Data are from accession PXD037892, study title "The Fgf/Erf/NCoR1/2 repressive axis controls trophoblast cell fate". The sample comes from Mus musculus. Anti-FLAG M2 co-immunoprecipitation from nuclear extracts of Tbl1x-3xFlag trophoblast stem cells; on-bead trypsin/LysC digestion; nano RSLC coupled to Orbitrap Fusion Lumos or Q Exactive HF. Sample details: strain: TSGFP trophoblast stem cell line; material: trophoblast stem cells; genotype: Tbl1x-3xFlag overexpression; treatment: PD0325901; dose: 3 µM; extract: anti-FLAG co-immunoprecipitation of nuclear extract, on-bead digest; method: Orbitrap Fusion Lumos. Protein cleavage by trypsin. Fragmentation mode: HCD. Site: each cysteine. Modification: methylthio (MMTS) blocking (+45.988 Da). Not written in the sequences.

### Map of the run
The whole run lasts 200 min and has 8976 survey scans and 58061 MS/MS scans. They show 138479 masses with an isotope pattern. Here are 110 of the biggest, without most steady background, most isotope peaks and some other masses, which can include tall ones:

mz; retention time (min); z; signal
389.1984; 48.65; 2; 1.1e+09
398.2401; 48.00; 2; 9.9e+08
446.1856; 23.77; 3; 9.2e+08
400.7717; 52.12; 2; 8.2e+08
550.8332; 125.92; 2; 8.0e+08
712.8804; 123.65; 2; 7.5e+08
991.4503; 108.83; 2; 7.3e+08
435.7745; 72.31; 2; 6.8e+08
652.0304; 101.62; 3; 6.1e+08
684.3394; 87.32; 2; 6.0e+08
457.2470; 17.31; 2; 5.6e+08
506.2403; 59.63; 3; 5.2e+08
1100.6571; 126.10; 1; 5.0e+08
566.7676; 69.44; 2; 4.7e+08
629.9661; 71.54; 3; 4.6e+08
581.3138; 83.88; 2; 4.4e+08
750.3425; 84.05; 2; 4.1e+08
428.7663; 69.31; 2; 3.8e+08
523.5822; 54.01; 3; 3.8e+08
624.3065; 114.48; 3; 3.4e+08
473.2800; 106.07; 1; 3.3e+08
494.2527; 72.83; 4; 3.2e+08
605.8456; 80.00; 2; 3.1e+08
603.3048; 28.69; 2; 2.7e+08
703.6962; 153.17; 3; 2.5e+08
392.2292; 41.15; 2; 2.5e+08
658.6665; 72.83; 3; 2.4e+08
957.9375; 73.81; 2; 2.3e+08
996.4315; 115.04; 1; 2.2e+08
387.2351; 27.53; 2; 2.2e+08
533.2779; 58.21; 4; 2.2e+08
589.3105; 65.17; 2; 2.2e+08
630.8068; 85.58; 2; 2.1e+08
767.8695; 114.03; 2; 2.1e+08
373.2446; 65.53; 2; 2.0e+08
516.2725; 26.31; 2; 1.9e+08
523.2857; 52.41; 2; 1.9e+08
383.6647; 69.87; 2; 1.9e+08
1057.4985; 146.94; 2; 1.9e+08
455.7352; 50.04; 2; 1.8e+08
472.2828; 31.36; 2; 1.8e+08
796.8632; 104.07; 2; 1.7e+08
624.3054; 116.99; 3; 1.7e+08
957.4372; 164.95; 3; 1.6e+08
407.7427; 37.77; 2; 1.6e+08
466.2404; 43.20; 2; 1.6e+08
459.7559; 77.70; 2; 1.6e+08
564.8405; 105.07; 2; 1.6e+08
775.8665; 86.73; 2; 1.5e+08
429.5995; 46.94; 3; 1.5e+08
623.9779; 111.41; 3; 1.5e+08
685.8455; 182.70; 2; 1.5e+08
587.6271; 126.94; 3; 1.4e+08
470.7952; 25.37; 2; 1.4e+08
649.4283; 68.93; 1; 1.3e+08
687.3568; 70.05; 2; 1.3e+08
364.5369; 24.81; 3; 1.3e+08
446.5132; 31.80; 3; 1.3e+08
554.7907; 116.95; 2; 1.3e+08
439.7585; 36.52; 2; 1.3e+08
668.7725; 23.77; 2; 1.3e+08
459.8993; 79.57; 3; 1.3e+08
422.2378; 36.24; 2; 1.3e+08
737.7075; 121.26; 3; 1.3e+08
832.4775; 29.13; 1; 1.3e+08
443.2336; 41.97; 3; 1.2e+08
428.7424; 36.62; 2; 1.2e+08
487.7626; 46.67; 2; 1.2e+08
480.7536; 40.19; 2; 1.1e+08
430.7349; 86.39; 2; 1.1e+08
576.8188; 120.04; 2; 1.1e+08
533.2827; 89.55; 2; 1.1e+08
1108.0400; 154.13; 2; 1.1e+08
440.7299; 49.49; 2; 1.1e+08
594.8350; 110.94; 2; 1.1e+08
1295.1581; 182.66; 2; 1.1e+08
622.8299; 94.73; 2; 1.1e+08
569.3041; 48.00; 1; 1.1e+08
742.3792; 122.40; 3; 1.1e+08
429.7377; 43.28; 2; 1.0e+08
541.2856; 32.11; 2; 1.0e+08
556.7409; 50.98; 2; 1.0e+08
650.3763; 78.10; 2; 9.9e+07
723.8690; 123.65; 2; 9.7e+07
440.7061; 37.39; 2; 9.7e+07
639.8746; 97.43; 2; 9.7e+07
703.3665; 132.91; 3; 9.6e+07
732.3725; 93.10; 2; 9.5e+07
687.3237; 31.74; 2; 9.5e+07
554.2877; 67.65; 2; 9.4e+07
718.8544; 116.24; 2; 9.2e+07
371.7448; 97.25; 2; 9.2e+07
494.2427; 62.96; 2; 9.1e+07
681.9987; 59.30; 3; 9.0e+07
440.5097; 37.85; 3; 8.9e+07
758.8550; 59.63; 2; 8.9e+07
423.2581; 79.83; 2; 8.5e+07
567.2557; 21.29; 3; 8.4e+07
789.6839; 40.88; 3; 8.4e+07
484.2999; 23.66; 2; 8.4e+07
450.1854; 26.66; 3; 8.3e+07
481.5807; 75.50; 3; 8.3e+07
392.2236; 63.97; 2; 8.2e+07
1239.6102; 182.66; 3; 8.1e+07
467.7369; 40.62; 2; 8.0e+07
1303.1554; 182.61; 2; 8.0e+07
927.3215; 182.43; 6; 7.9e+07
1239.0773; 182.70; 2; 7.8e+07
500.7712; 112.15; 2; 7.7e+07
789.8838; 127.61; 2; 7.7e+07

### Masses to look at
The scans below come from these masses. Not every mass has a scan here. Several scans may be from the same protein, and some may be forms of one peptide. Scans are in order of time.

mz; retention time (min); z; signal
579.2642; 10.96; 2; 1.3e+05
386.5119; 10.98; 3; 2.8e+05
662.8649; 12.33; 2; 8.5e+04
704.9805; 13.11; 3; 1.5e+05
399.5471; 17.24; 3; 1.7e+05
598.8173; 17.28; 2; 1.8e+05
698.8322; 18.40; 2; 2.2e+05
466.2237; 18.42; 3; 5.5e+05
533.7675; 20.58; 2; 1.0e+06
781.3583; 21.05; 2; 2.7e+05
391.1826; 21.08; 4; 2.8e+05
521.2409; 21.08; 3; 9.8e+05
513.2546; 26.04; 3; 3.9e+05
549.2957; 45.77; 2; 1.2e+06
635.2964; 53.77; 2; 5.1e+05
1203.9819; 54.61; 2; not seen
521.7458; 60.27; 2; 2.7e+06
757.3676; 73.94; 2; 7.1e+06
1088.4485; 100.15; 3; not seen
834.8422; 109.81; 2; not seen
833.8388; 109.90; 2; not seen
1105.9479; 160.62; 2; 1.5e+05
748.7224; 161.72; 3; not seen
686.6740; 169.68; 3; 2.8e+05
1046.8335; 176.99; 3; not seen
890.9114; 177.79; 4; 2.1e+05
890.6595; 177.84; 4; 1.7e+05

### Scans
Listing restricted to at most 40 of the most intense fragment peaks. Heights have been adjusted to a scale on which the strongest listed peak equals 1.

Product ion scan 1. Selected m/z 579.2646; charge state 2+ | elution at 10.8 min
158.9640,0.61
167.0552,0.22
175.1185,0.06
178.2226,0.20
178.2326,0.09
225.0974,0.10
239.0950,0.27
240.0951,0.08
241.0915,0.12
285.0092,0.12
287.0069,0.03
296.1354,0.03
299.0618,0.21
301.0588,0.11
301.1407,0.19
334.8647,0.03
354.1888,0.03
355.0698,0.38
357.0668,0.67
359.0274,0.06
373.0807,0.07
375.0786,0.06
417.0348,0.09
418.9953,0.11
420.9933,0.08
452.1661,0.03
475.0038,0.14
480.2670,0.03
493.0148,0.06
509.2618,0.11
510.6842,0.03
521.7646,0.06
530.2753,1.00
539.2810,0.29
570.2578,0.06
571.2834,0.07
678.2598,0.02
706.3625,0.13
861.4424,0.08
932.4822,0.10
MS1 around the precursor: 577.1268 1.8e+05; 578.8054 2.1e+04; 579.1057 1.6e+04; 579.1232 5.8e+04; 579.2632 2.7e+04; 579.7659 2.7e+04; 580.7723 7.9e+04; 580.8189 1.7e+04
Suggested sequence: GARS[Phospho]PEHPAR (speculative)
Source protein: Unconventional myosin-XVIIIa (Myo18a, A0A4Y5WWJ7), if the peptide is right
Labelled peaks: y1 (175.1185); y4 (480.2670); y6 (706.3625); b4 (452.1661); b6 (678.2598); b4-H3PO4 (354.1888); precursor-H3PO4^2 (530.2753); precursor-H2O^2 (570.2578)

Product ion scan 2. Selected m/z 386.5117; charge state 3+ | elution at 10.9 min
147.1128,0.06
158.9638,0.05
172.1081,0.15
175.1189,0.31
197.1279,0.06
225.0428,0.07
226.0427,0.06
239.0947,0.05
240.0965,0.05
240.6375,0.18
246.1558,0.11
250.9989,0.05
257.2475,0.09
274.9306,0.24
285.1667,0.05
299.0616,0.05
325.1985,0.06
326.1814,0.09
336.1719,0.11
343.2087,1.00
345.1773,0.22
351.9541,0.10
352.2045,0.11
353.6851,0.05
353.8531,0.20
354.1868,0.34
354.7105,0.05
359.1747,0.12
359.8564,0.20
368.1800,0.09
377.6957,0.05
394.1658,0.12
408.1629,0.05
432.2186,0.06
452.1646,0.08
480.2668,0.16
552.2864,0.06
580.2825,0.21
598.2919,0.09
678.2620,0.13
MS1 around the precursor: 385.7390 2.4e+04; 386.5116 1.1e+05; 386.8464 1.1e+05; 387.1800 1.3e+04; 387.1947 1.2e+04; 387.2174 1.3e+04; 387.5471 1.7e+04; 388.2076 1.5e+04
Suggested sequence: GARS[Phospho]PEHPAR (firm)
Source protein: Unconventional myosin-XVIIIa (Myo18a, A0A4Y5WWJ7)
Labelled peaks: y1 (175.1189); y2 (246.1558); y3 (343.2087); y3^2 (172.1081); y4 (480.2668); y4^2 (240.6375); y6^2 (353.6851); b3 (285.1667); b4 (452.1646); b6 (678.2620); b7^2 (408.1629); y3-H2O (325.1985); y3-NH3 (326.1814); b4-H3PO4 (354.1868); b6-H3PO4 (580.2825); b7-H3PO4^2 (359.1747); precursor-H3PO4^3 (353.8531)

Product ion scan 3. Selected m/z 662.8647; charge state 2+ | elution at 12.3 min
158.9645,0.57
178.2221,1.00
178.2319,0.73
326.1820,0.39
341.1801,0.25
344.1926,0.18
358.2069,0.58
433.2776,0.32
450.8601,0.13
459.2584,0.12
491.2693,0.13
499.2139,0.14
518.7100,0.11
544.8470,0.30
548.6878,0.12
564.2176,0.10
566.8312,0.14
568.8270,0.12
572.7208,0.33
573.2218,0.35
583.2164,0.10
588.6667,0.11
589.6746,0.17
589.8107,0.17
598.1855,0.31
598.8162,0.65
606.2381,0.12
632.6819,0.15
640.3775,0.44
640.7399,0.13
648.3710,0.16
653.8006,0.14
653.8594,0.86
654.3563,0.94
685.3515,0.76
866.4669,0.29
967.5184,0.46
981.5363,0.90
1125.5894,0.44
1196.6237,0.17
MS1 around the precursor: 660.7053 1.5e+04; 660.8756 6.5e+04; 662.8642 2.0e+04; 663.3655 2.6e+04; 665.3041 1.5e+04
Suggested sequence: KAGSPAKPETPNK (firm)
Source protein: Unconventional myosin-XVIIIa (Myo18a, A0A4Y5WWJ7)
Labelled peaks: y3 (358.2069); y4 (459.2584); y6 (685.3515); y9 (981.5363); y9^2 (491.2693); y11 (1125.5894); y12 (1196.6237); y12^2 (598.8162); b4 (344.1926); b7 (640.3775); b9 (866.4669); b10 (967.5184); b12^2 (589.8107); y3-NH3 (341.1801); b4-H2O (326.1820); precursor-H2O^2 (653.8594); precursor-NH3^2 (654.3563)

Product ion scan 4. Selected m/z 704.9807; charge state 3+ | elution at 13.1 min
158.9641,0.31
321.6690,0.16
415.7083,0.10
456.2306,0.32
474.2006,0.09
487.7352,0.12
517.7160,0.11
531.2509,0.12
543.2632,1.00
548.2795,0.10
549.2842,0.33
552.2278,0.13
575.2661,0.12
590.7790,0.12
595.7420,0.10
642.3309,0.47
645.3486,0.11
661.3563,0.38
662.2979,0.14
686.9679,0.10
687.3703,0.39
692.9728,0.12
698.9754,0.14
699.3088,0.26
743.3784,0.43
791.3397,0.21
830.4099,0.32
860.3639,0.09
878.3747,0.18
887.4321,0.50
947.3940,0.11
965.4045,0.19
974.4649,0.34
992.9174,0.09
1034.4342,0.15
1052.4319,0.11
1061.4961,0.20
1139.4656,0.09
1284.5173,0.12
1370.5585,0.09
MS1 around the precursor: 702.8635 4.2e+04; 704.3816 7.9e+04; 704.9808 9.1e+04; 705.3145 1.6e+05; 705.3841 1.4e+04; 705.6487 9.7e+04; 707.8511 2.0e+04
Suggested sequence: KTESESESSSSSGSTVSGHSR (firm)
Source protein: Unconventional myosin-XVIIIa (Myo18a, A0A4Y5WWJ7)
Labelled peaks: y4 (456.2306); y5 (543.2632); y6 (642.3309); y6^2 (321.6690); y7 (743.3784); y8 (830.4099); y8^2 (415.7083); y9 (887.4321); y10 (974.4649); y10^2 (487.7352); y11 (1061.4961); y11^2 (531.2509); y20^2 (992.9174); b5 (575.2661); b6 (662.2979); b7 (791.3397); b8 (878.3747); b9 (965.4045); b10 (1052.4319); b11 (1139.4656); b14 (1370.5585); b8-H2O (860.3639); b9-H2O (947.3940); b9-H2O^2 (474.2006); b10-H2O (1034.4342); b10-H2O^2 (517.7160); precursor-H2O^3 (698.9754); precursor-NH3^3 (699.3088)

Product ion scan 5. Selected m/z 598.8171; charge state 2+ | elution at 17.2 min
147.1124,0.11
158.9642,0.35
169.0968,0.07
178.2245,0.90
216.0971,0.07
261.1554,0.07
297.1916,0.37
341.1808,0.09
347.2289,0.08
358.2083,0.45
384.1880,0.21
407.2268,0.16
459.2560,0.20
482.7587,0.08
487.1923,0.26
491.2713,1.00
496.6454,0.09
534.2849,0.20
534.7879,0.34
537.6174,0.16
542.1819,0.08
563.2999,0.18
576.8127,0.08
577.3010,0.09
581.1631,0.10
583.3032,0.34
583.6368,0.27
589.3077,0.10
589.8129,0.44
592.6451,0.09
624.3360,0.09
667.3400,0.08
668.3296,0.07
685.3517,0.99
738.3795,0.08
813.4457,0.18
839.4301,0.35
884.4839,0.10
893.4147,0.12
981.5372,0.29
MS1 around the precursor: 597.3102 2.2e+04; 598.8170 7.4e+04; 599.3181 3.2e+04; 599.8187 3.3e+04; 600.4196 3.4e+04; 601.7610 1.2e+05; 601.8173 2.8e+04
Against scan 3, this peptide measures about 128.10 Da lighter. Shared peaks include scan 3's y3, y4, y6, y9 and y9^2. Shifted by that mass: scan 3's b4 to 216.0971 (b3 here), b9 to 738.3795 (b8 here), b10 to 839.4301 (b9 here).
Suggested sequence: AGSPAKPETPNK (firm)
Source protein: Unconventional myosin-XVIIIa (Myo18a, A0A4Y5WWJ7)
Labelled peaks: y1 (147.1124); y2 (261.1554); y3 (358.2083); y4 (459.2560); y6 (685.3517); y7 (813.4457); y7^2 (407.2268); y8 (884.4839); y9 (981.5372); y9^2 (491.2713); y10^2 (534.7879); y11^2 (563.2999); b3 (216.0971); b5 (384.1880); b8 (738.3795); b9 (839.4301); y3-NH3 (341.1808); y6-H2O (667.3400); y6-NH3 (668.3296); y9-NH3^2 (482.7587); precursor-H2O^2 (589.8129); int. PA (169.0968); int. PAK (297.1916); int. PAKPET (624.3360)

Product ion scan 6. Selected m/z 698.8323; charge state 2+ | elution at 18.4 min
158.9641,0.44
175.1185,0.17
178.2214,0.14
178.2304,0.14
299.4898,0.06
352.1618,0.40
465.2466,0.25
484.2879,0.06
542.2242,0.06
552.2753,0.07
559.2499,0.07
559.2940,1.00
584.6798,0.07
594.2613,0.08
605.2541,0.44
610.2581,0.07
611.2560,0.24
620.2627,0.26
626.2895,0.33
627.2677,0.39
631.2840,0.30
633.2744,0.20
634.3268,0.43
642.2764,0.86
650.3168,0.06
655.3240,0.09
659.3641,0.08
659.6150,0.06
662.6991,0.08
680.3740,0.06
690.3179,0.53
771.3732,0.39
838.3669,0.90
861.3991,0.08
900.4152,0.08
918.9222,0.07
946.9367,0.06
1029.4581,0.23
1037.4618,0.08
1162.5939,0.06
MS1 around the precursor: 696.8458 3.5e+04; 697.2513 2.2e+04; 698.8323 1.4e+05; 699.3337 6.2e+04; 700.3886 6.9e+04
Suggested sequence: GGPREEPDQAQGR (firm)
Source protein: Unconventional myosin-XVIIIa (Myo18a, A0A4Y5WWJ7)
Labelled peaks: y1 (175.1185); y5 (559.2940); y7 (771.3732); y8 (900.4152); y9 (1029.4581); b6 (626.2895); b8 (838.3669); b10 (1037.4618); precursor-NH3^2 (690.3179)

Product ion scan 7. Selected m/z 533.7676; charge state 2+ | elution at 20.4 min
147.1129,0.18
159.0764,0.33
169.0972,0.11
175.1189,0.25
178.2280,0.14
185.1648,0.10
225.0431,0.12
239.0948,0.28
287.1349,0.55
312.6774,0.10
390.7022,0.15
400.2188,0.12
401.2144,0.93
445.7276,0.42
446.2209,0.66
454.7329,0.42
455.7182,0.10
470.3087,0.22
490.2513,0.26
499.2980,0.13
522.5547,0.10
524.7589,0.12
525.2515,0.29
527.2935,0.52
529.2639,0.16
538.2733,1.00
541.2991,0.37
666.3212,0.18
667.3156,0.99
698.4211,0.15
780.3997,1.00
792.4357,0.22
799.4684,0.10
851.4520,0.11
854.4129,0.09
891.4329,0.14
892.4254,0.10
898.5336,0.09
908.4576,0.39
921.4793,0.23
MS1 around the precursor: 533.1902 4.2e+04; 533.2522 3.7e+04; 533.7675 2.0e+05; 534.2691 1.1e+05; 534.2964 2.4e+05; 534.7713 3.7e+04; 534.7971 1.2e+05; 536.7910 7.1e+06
Suggested sequence: SAQLEHPER (firm)
Source protein: Unconventional myosin-XVIIIa (Myo18a, A0A4Y5WWJ7)
Labelled peaks: y1 (175.1189); y3 (401.2144); y4 (538.2733); y5 (667.3156); y6 (780.3997); y6^2 (390.7022); y7 (908.4576); y7^2 (454.7329); y8^2 (490.2513); b2 (159.0764); b3 (287.1349); b4 (400.2188); b5 (529.2639); b6 (666.3212); y7-NH3 (891.4329); y7-H2O^2 (445.7276); y7-NH3^2 (446.2209); precursor-H2O^2 (524.7589); precursor-NH3^2 (525.2515)

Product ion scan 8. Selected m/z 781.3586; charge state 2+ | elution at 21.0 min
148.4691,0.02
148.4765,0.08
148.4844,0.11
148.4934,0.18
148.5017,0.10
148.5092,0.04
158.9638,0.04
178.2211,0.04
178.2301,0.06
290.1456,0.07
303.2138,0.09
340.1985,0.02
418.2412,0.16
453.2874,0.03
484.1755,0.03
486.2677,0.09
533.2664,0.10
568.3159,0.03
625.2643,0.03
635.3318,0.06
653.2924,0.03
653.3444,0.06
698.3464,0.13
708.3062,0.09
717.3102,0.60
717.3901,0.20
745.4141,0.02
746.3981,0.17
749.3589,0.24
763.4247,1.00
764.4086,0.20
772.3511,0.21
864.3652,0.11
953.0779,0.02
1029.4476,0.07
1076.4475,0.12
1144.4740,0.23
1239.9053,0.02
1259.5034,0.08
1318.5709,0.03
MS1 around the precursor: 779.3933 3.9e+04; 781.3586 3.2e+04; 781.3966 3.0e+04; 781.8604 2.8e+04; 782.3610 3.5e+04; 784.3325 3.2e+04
Suggested sequence: SRLEPDSEDDDRK (firm)
Source protein: Unconventional myosin-XVIIIa (Myo18a, A0A4Y5WWJ7)
Labelled peaks: y2 (303.2138); y3 (418.2412); y4 (533.2664); y7 (864.3652); y9 (1076.4475); y11 (1318.5709); b4 (486.2677); b6 (698.3464); b9 (1029.4476); b10 (1144.4740); b11 (1259.5034); b12^2 (708.3062); b3-NH3 (340.1985); precursor-H2O^2 (772.3511)

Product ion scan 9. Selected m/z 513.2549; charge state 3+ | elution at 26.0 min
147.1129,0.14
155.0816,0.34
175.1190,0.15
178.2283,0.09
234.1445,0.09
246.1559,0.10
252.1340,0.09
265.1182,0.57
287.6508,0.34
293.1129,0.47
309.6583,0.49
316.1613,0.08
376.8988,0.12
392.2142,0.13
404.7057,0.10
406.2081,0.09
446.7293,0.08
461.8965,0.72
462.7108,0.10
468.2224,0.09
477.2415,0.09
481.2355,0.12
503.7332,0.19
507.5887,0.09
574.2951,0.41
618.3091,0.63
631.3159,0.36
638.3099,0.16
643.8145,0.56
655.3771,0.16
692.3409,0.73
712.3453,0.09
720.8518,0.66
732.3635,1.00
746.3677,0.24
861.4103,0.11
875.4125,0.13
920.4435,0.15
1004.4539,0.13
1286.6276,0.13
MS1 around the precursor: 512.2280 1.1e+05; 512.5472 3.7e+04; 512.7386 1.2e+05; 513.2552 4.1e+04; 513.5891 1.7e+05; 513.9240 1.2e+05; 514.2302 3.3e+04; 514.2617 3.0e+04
Suggested sequence: PGPPGKEEGAPEASSK (firm)
Source protein: Unconventional myosin-XVIIIa (Myo18a, A0A4Y5WWJ7)
Labelled peaks: y1 (147.1129); y2 (234.1445); y4 (392.2142); y6 (618.3091); y6^2 (309.6583); y8 (746.3677); y9 (875.4125); y10 (1004.4539); y13 (1286.6276); y13^2 (643.8145); y14^2 (692.3409); y14^3 (461.8965); y15^2 (720.8518); b2 (155.0816); b3 (252.1340); b5 (406.2081); b10 (920.4435); y15-NH3^2 (712.3453); int. PPGKEE (638.3099)

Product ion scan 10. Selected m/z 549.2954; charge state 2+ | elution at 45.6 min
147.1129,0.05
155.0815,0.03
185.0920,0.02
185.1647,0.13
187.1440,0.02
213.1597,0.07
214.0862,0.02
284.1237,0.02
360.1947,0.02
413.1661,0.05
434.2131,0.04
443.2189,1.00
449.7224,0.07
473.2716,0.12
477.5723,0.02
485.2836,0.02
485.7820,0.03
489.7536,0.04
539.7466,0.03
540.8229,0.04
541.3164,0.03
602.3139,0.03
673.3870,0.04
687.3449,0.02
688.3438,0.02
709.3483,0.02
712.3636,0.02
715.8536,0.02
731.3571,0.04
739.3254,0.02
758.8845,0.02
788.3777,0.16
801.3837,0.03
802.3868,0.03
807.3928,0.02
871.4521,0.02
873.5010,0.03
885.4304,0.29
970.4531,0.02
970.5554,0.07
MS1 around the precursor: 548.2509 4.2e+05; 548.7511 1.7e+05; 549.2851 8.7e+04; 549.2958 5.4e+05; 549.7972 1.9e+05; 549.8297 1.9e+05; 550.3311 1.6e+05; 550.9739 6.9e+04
Suggested sequence: VLPGEEPGTAK (firm)
Source protein: Unconventional myosin-XVIIIa (Myo18a, A0A4Y5WWJ7)
Labelled peaks: y1 (147.1129); y5 (473.2716); y6 (602.3139); y7 (731.3571); y8 (788.3777); y9 (885.4304); y9^2 (443.2189); b2 (213.1597); y9-H2O^2 (434.2131); a2 (185.1647); int. PG (155.0815); int. PGE (284.1237); int. PGEE (413.1661)

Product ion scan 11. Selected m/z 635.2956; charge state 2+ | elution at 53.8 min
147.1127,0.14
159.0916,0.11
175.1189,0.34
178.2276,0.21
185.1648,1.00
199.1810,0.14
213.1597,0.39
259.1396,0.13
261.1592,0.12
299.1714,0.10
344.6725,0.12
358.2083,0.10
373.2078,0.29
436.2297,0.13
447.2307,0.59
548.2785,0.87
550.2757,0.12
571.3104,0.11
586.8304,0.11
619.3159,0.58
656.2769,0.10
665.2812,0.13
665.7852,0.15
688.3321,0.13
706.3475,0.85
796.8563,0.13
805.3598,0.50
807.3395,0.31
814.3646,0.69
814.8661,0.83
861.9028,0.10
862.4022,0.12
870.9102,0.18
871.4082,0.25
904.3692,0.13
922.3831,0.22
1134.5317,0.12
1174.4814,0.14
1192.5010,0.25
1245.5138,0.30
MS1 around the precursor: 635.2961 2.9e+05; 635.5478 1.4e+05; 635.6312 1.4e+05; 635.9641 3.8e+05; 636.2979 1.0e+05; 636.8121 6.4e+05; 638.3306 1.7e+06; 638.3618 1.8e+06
Suggested sequence: no confident match

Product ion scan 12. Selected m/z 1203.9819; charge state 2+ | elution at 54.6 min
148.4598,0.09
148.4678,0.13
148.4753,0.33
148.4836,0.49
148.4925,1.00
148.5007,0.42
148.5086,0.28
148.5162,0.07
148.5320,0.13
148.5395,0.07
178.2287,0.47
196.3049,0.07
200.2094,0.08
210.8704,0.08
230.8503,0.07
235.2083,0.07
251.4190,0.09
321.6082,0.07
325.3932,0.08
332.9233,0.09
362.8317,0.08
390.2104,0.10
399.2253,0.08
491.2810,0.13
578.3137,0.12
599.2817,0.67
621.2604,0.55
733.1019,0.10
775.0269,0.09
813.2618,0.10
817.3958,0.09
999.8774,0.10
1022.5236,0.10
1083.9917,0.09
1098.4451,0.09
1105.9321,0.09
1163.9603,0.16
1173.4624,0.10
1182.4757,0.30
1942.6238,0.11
Suggested sequence: no confident match

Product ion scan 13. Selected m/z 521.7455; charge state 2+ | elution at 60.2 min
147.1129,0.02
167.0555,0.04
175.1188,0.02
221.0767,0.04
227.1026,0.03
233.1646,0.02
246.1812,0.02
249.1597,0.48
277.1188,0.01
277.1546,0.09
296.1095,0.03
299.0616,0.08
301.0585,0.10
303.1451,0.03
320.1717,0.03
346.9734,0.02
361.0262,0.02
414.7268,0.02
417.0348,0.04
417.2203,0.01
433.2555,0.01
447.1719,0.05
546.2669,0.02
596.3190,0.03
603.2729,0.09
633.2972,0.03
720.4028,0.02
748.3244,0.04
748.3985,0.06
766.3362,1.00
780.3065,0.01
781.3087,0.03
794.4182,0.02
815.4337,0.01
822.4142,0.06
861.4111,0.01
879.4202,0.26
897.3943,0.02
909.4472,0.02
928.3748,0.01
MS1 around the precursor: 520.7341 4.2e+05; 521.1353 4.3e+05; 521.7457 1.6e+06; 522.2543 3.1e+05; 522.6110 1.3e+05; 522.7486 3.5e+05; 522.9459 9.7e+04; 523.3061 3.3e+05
Suggested sequence: YLYRPESD (firm)
Source protein: Unconventional myosin-XVIIIa (Myo18a, A0A4Y5WWJ7)
Labelled peaks: y2 (221.0767); y4 (447.1719); y5 (603.2729); y6 (766.3362); y7 (879.4202); b2 (277.1546); b4 (596.3190); b6 (822.4142); b7 (909.4472); y6-H2O (748.3244); y7-H2O (861.4111); a2 (249.1597); a6 (794.4182); int. PE (227.1026); int. YR (320.1717); int. LYR (433.2555); int. YRPE (546.2669)

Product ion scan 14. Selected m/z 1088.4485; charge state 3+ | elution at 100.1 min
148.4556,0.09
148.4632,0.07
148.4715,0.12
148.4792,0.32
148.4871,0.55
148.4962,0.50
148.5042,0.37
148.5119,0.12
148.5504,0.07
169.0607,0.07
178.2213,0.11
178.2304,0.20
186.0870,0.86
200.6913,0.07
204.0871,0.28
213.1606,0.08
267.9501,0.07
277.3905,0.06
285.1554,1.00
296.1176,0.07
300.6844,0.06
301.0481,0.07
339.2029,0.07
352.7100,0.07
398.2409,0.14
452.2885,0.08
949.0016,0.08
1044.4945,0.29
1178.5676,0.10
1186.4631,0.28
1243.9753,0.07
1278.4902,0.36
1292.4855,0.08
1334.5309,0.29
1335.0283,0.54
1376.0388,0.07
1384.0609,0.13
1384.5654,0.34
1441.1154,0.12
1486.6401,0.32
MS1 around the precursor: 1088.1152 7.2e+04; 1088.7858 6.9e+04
Suggested sequence: unidentified

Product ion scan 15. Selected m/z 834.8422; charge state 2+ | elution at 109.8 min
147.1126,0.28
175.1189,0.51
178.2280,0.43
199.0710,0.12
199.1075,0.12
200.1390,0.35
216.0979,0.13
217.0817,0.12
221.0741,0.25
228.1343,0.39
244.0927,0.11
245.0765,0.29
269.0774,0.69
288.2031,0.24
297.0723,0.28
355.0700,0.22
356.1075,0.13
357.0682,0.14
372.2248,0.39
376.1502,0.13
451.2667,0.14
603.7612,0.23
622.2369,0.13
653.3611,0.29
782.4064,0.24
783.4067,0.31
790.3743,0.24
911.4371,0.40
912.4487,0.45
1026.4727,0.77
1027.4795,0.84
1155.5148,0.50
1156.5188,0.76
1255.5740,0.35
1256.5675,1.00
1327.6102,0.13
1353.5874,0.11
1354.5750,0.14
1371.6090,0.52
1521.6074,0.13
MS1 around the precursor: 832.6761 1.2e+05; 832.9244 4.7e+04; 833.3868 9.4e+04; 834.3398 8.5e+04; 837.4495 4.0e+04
Suggested sequence: FCNTEDEETTYLR as its M+2 isotope (good)
Source protein: STING ER exit protein (Steep1, Q8VDP2)
Labelled peaks: y1 (175.1189); y2 (288.2031); y3 (451.2667); y5 (653.3611); y6 (782.4064); y8 (1026.4727); y9 (1155.5148); y10 (1256.5675); b2 (297.0723); y11-NH3 (1353.5874); a2 (269.0774); y6 13C (783.4067); y8 13C (1027.4795); y9 13C (1156.5188)

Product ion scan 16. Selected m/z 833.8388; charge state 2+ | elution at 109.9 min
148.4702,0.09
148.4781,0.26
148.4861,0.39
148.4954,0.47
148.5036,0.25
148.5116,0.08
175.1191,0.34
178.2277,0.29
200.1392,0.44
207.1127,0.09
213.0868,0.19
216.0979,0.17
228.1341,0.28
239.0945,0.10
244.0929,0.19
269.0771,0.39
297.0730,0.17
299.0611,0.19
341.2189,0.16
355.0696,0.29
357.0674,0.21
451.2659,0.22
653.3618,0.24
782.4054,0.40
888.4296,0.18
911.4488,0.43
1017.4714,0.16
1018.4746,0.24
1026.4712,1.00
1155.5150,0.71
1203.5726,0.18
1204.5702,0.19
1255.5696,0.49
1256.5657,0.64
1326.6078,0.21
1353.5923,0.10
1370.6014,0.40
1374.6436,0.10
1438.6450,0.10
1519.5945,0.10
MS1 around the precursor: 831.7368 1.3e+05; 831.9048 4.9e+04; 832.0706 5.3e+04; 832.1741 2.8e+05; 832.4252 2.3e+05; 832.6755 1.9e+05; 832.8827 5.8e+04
Suggested sequence: FCNTEDEETTYLR (firm)
Source protein: STING ER exit protein (Steep1, Q8VDP2)
Labelled peaks: y1 (175.1191); y3 (451.2659); y5 (653.3618); y6 (782.4054); y7 (911.4488); y8 (1026.4712); y9 (1155.5150); y10 (1256.5657); y11 (1370.6014); y12 (1519.5945); b2 (297.0730); y11-NH3 (1353.5923); a2 (269.0771); int. NT (216.0979)

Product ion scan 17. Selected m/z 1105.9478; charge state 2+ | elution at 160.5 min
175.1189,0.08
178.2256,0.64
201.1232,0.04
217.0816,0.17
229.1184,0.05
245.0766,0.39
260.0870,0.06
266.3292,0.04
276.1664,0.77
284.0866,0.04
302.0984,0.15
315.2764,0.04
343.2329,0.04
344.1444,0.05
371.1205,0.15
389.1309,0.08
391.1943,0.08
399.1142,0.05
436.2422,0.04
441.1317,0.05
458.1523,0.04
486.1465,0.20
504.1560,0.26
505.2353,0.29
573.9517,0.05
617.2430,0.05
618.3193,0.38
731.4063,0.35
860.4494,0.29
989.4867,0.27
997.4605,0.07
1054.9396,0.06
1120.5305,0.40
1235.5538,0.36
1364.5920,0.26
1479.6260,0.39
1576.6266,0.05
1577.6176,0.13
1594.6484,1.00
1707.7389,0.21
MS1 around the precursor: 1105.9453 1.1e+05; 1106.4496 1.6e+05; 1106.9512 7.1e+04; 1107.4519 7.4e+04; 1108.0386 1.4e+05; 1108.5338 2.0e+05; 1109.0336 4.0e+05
Suggested sequence: DEGSDIDDEDMEELLNDTR (firm)
Source protein: ATP-dependent RNA helicase DDX55 (Ddx55, Q6ZPL9)
Labelled peaks: y1 (175.1189); y2 (276.1664); y3 (391.1943); y4 (505.2353); y5 (618.3193); y6 (731.4063); y7 (860.4494); y8 (989.4867); y9 (1120.5305); y10 (1235.5538); y11 (1364.5920); y12 (1479.6260); y13 (1594.6484); y14 (1707.7389); b2 (245.0766); b3 (302.0984); b4 (389.1309); b5 (504.1560); b6 (617.2430); y13-H2O (1576.6266); y13-NH3 (1577.6176); b3-H2O (284.0866); b4-H2O (371.1205); b5-H2O (486.1465); a2 (217.0816); int. DI-CO (201.1232); int. DI (229.1184); int. GSD (260.0870); int. DID (344.1444)

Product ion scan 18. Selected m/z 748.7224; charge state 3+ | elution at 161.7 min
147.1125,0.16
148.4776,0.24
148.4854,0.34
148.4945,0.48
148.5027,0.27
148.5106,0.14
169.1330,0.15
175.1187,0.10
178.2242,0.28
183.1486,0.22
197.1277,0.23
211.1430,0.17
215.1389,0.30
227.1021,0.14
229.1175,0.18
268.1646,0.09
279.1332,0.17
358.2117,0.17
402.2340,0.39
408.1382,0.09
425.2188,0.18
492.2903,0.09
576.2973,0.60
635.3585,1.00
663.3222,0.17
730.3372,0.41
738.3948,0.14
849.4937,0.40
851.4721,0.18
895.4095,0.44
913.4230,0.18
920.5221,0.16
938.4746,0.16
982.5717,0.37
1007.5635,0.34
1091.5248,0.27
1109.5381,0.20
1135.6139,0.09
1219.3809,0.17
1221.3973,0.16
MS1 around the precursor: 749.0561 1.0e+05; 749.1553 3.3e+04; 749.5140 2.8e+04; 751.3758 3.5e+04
Suggested sequence: ELGFPHMTPVQSATIPLFMK (good)
Source protein: ATP-dependent RNA helicase DDX55 (Ddx55, Q6ZPL9)
Labelled peaks: y1 (147.1125); y3 (425.2188); y5 (635.3585); y7 (849.4937); y8 (920.5221); y9 (1007.5635); y10 (1135.6139); b8 (913.4230); b10 (1109.5381); b6-H2O (663.3222); b8-H2O (895.4095); b10-H2O (1091.5248); a2 (215.1389); int. PLF (358.2117)

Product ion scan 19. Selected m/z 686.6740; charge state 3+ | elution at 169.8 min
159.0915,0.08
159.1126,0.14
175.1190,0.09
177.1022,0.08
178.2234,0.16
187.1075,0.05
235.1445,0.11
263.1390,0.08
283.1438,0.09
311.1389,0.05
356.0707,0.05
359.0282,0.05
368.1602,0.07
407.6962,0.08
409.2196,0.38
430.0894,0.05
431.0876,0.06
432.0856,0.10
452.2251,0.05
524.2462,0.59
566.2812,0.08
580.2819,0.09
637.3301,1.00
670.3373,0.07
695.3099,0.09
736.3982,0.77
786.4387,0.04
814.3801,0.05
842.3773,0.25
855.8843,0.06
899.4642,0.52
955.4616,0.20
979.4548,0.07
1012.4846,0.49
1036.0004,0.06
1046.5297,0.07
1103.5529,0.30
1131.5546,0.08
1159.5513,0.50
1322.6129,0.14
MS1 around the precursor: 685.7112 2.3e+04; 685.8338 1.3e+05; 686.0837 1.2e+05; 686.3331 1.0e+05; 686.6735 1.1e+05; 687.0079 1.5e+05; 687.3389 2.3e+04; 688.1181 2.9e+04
Suggested sequence: GSAVHQDFLGFYVLDSFR (firm)
Source protein: Inter-alpha-trypsin inhibitor heavy chain H1 (Itih1, Q61702)
Labelled peaks: y1 (175.1190); y3 (409.2196); y4 (524.2462); y5 (637.3301); y6 (736.3982); y7 (899.4642); y8 (1046.5297); y9 (1103.5529); b5 (452.2251); b6 (580.2819); b7 (695.3099); b8 (842.3773); b9 (955.4616); b10 (1012.4846); b11 (1159.5513); b12 (1322.6129); a8 (814.3801); a11 (1131.5546); int. YV-CO (235.1445); int. YV (263.1390); int. FY-CO (283.1438); int. FY (311.1389); int. GFY (368.1602)

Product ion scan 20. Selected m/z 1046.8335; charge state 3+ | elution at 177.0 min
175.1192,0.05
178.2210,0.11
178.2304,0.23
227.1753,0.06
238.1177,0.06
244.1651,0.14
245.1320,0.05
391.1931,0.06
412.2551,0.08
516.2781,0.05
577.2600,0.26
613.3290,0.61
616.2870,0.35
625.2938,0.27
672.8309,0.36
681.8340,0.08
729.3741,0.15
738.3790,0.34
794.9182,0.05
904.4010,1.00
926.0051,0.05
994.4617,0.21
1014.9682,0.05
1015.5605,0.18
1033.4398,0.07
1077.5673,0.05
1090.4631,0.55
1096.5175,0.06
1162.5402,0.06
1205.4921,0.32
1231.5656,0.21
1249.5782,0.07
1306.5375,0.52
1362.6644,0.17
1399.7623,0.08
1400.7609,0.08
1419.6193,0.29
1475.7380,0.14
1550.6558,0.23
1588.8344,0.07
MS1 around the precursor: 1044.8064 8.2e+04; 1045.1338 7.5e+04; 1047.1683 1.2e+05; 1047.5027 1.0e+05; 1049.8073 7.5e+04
Suggested sequence: AQGSHPELSSPASILIMLTDGEPTEGETDR (firm)
Source protein: Inter-alpha-trypsin inhibitor heavy chain H1 (Itih1, Q61702)
Labelled peaks: y1 (175.1192); y3 (391.1931); y5 (577.2600); y8 (904.4010); y9 (1033.4398); y10 (1090.4631); y11 (1205.4921); y12 (1306.5375); y13 (1419.6193); y14 (1550.6558); b10 (994.4617); b12 (1162.5402); b13 (1249.5782); b13^2 (625.2938); b14 (1362.6644); b14^2 (681.8340); b15 (1475.7380); b15^2 (738.3790); b16 (1588.8344); b16^2 (794.9182); b13-H2O (1231.5656); b13-H2O^2 (616.2870); b14-H2O^2 (672.8309); b15-H2O^2 (729.3741); int. IL (227.1753); int. IM (245.1320)

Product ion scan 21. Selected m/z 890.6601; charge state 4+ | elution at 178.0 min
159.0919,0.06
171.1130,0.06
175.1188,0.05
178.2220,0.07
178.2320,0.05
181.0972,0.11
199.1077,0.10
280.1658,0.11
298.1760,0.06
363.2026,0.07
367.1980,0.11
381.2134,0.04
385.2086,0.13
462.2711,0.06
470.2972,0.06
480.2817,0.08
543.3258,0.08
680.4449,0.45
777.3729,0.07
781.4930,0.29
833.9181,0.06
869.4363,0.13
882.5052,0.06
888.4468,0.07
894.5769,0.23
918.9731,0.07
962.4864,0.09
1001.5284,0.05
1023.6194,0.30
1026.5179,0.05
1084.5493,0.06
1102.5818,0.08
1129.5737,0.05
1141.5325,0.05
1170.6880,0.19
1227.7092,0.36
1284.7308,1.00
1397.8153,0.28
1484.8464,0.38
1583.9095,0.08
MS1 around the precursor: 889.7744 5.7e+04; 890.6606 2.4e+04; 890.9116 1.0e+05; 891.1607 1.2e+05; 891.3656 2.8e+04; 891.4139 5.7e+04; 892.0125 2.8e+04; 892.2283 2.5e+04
Suggested sequence: LSLGQSCLDEWDDGASVALSEAHSQFSHPSLAR (good)
Source protein: Unconventional myosin-XVIIIa (Myo18a, A0A4Y5WWJ7)
Labelled peaks: y1 (175.1188); y5 (543.3258); y10 (1129.5737); y14^2 (777.3729); y15^2 (833.9181); y16^2 (869.4363); y17^2 (918.9731); y18^2 (962.4864); y20^2 (1026.5179); y22^2 (1141.5325); imm. W (159.0919)

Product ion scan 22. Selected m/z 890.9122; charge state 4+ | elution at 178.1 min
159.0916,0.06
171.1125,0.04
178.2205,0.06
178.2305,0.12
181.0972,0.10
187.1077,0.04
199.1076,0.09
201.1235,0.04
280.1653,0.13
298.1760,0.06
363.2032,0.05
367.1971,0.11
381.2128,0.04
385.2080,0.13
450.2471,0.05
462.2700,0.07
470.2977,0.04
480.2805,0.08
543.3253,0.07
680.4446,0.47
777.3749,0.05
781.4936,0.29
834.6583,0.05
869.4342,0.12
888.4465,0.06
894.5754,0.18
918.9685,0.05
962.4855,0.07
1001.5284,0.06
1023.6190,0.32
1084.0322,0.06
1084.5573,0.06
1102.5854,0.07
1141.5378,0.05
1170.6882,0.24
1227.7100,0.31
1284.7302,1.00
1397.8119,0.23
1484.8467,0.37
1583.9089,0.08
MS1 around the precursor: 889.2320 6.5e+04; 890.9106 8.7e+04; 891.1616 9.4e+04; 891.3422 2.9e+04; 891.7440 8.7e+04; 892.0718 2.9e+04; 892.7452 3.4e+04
Suggested sequence: LSLGQSCLDEWDDGASVALSEAHSQFSHPSLAR as its M+1 isotope (good)
Source protein: Unconventional myosin-XVIIIa (Myo18a, A0A4Y5WWJ7)
Labelled peaks: y5 (543.3253); y14^2 (777.3749); y16^2 (869.4342); y17^2 (918.9685); y18^2 (962.4855); y21^2 (1084.0322); y22^2 (1141.5378); b2 (201.1235); imm. W (159.0916)

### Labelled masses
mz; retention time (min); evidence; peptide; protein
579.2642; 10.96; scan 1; GARS[Phospho]PEHPAR (only a guess); Myo18a, if the peptide is right
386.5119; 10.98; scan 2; GARS[Phospho]PEHPAR; Myo18a
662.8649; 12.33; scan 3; KAGSPAKPETPNK; Myo18a
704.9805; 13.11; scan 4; KTESESESSSSSGSTVSGHSR; Myo18a
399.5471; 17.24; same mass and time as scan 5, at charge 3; AGSPAKPETPNK; Myo18a
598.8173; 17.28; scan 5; AGSPAKPETPNK; Myo18a
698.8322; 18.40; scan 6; GGPREEPDQAQGR; Myo18a
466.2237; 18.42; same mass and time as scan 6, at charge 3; GGPREEPDQAQGR; Myo18a
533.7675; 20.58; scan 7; SAQLEHPER; Myo18a
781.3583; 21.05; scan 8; SRLEPDSEDDDRK; Myo18a
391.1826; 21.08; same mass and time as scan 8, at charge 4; SRLEPDSEDDDRK; Myo18a
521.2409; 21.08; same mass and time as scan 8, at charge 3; SRLEPDSEDDDRK; Myo18a
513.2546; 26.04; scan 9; PGPPGKEEGAPEASSK; Myo18a
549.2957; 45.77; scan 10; VLPGEEPGTAK; Myo18a
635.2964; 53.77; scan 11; unknown; -
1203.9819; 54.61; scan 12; unknown; -
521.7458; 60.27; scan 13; YLYRPESD; Myo18a
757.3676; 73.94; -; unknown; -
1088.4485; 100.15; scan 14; unknown; -
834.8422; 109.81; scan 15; FCNTEDEETTYLR as its M+2 isotope; Steep1
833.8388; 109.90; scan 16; FCNTEDEETTYLR; Steep1
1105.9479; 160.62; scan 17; DEGSDIDDEDMEELLNDTR; Ddx55
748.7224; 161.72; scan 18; ELGFPHMTPVQSATIPLFMK; Ddx55
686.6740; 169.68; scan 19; GSAVHQDFLGFYVLDSFR; Itih1
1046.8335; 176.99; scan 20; AQGSHPELSSPASILIMLTDGEPTEGETDR; Itih1
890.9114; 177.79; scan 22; LSLGQSCLDEWDDGASVALSEAHSQFSHPSLAR as its M+1 isotope; Myo18a
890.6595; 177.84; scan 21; LSLGQSCLDEWDDGASVALSEAHSQFSHPSLAR; Myo18a

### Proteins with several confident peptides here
- Scans 2, 3, 4, 5, 6, 7, 8, 9, 10, 13, 21 and 22: 11 peptides of Unconventional myosin-XVIIIa (Myo18a, A0A4Y5WWJ7). These scans cover residues 24-39, 106-116, 122-131, 220-232, 2039-2051, 2155-2187, 2242-2254, 2261-2269, 2343-2363 and 2402-2409 of its 2409 residues. Scan 1 may belong here too.
- Scans 17 and 18: 2 peptides of ATP-dependent RNA helicase DDX55 (Ddx55, Q6ZPL9). These scans cover residues 26-45 and 541-559 of its 600 residues.
- Scans 19 and 20: 2 peptides of Inter-alpha-trypsin inhibitor heavy chain H1 (Itih1, Q61702). These scans cover residues 381-410 and 801-818 of its 907 residues.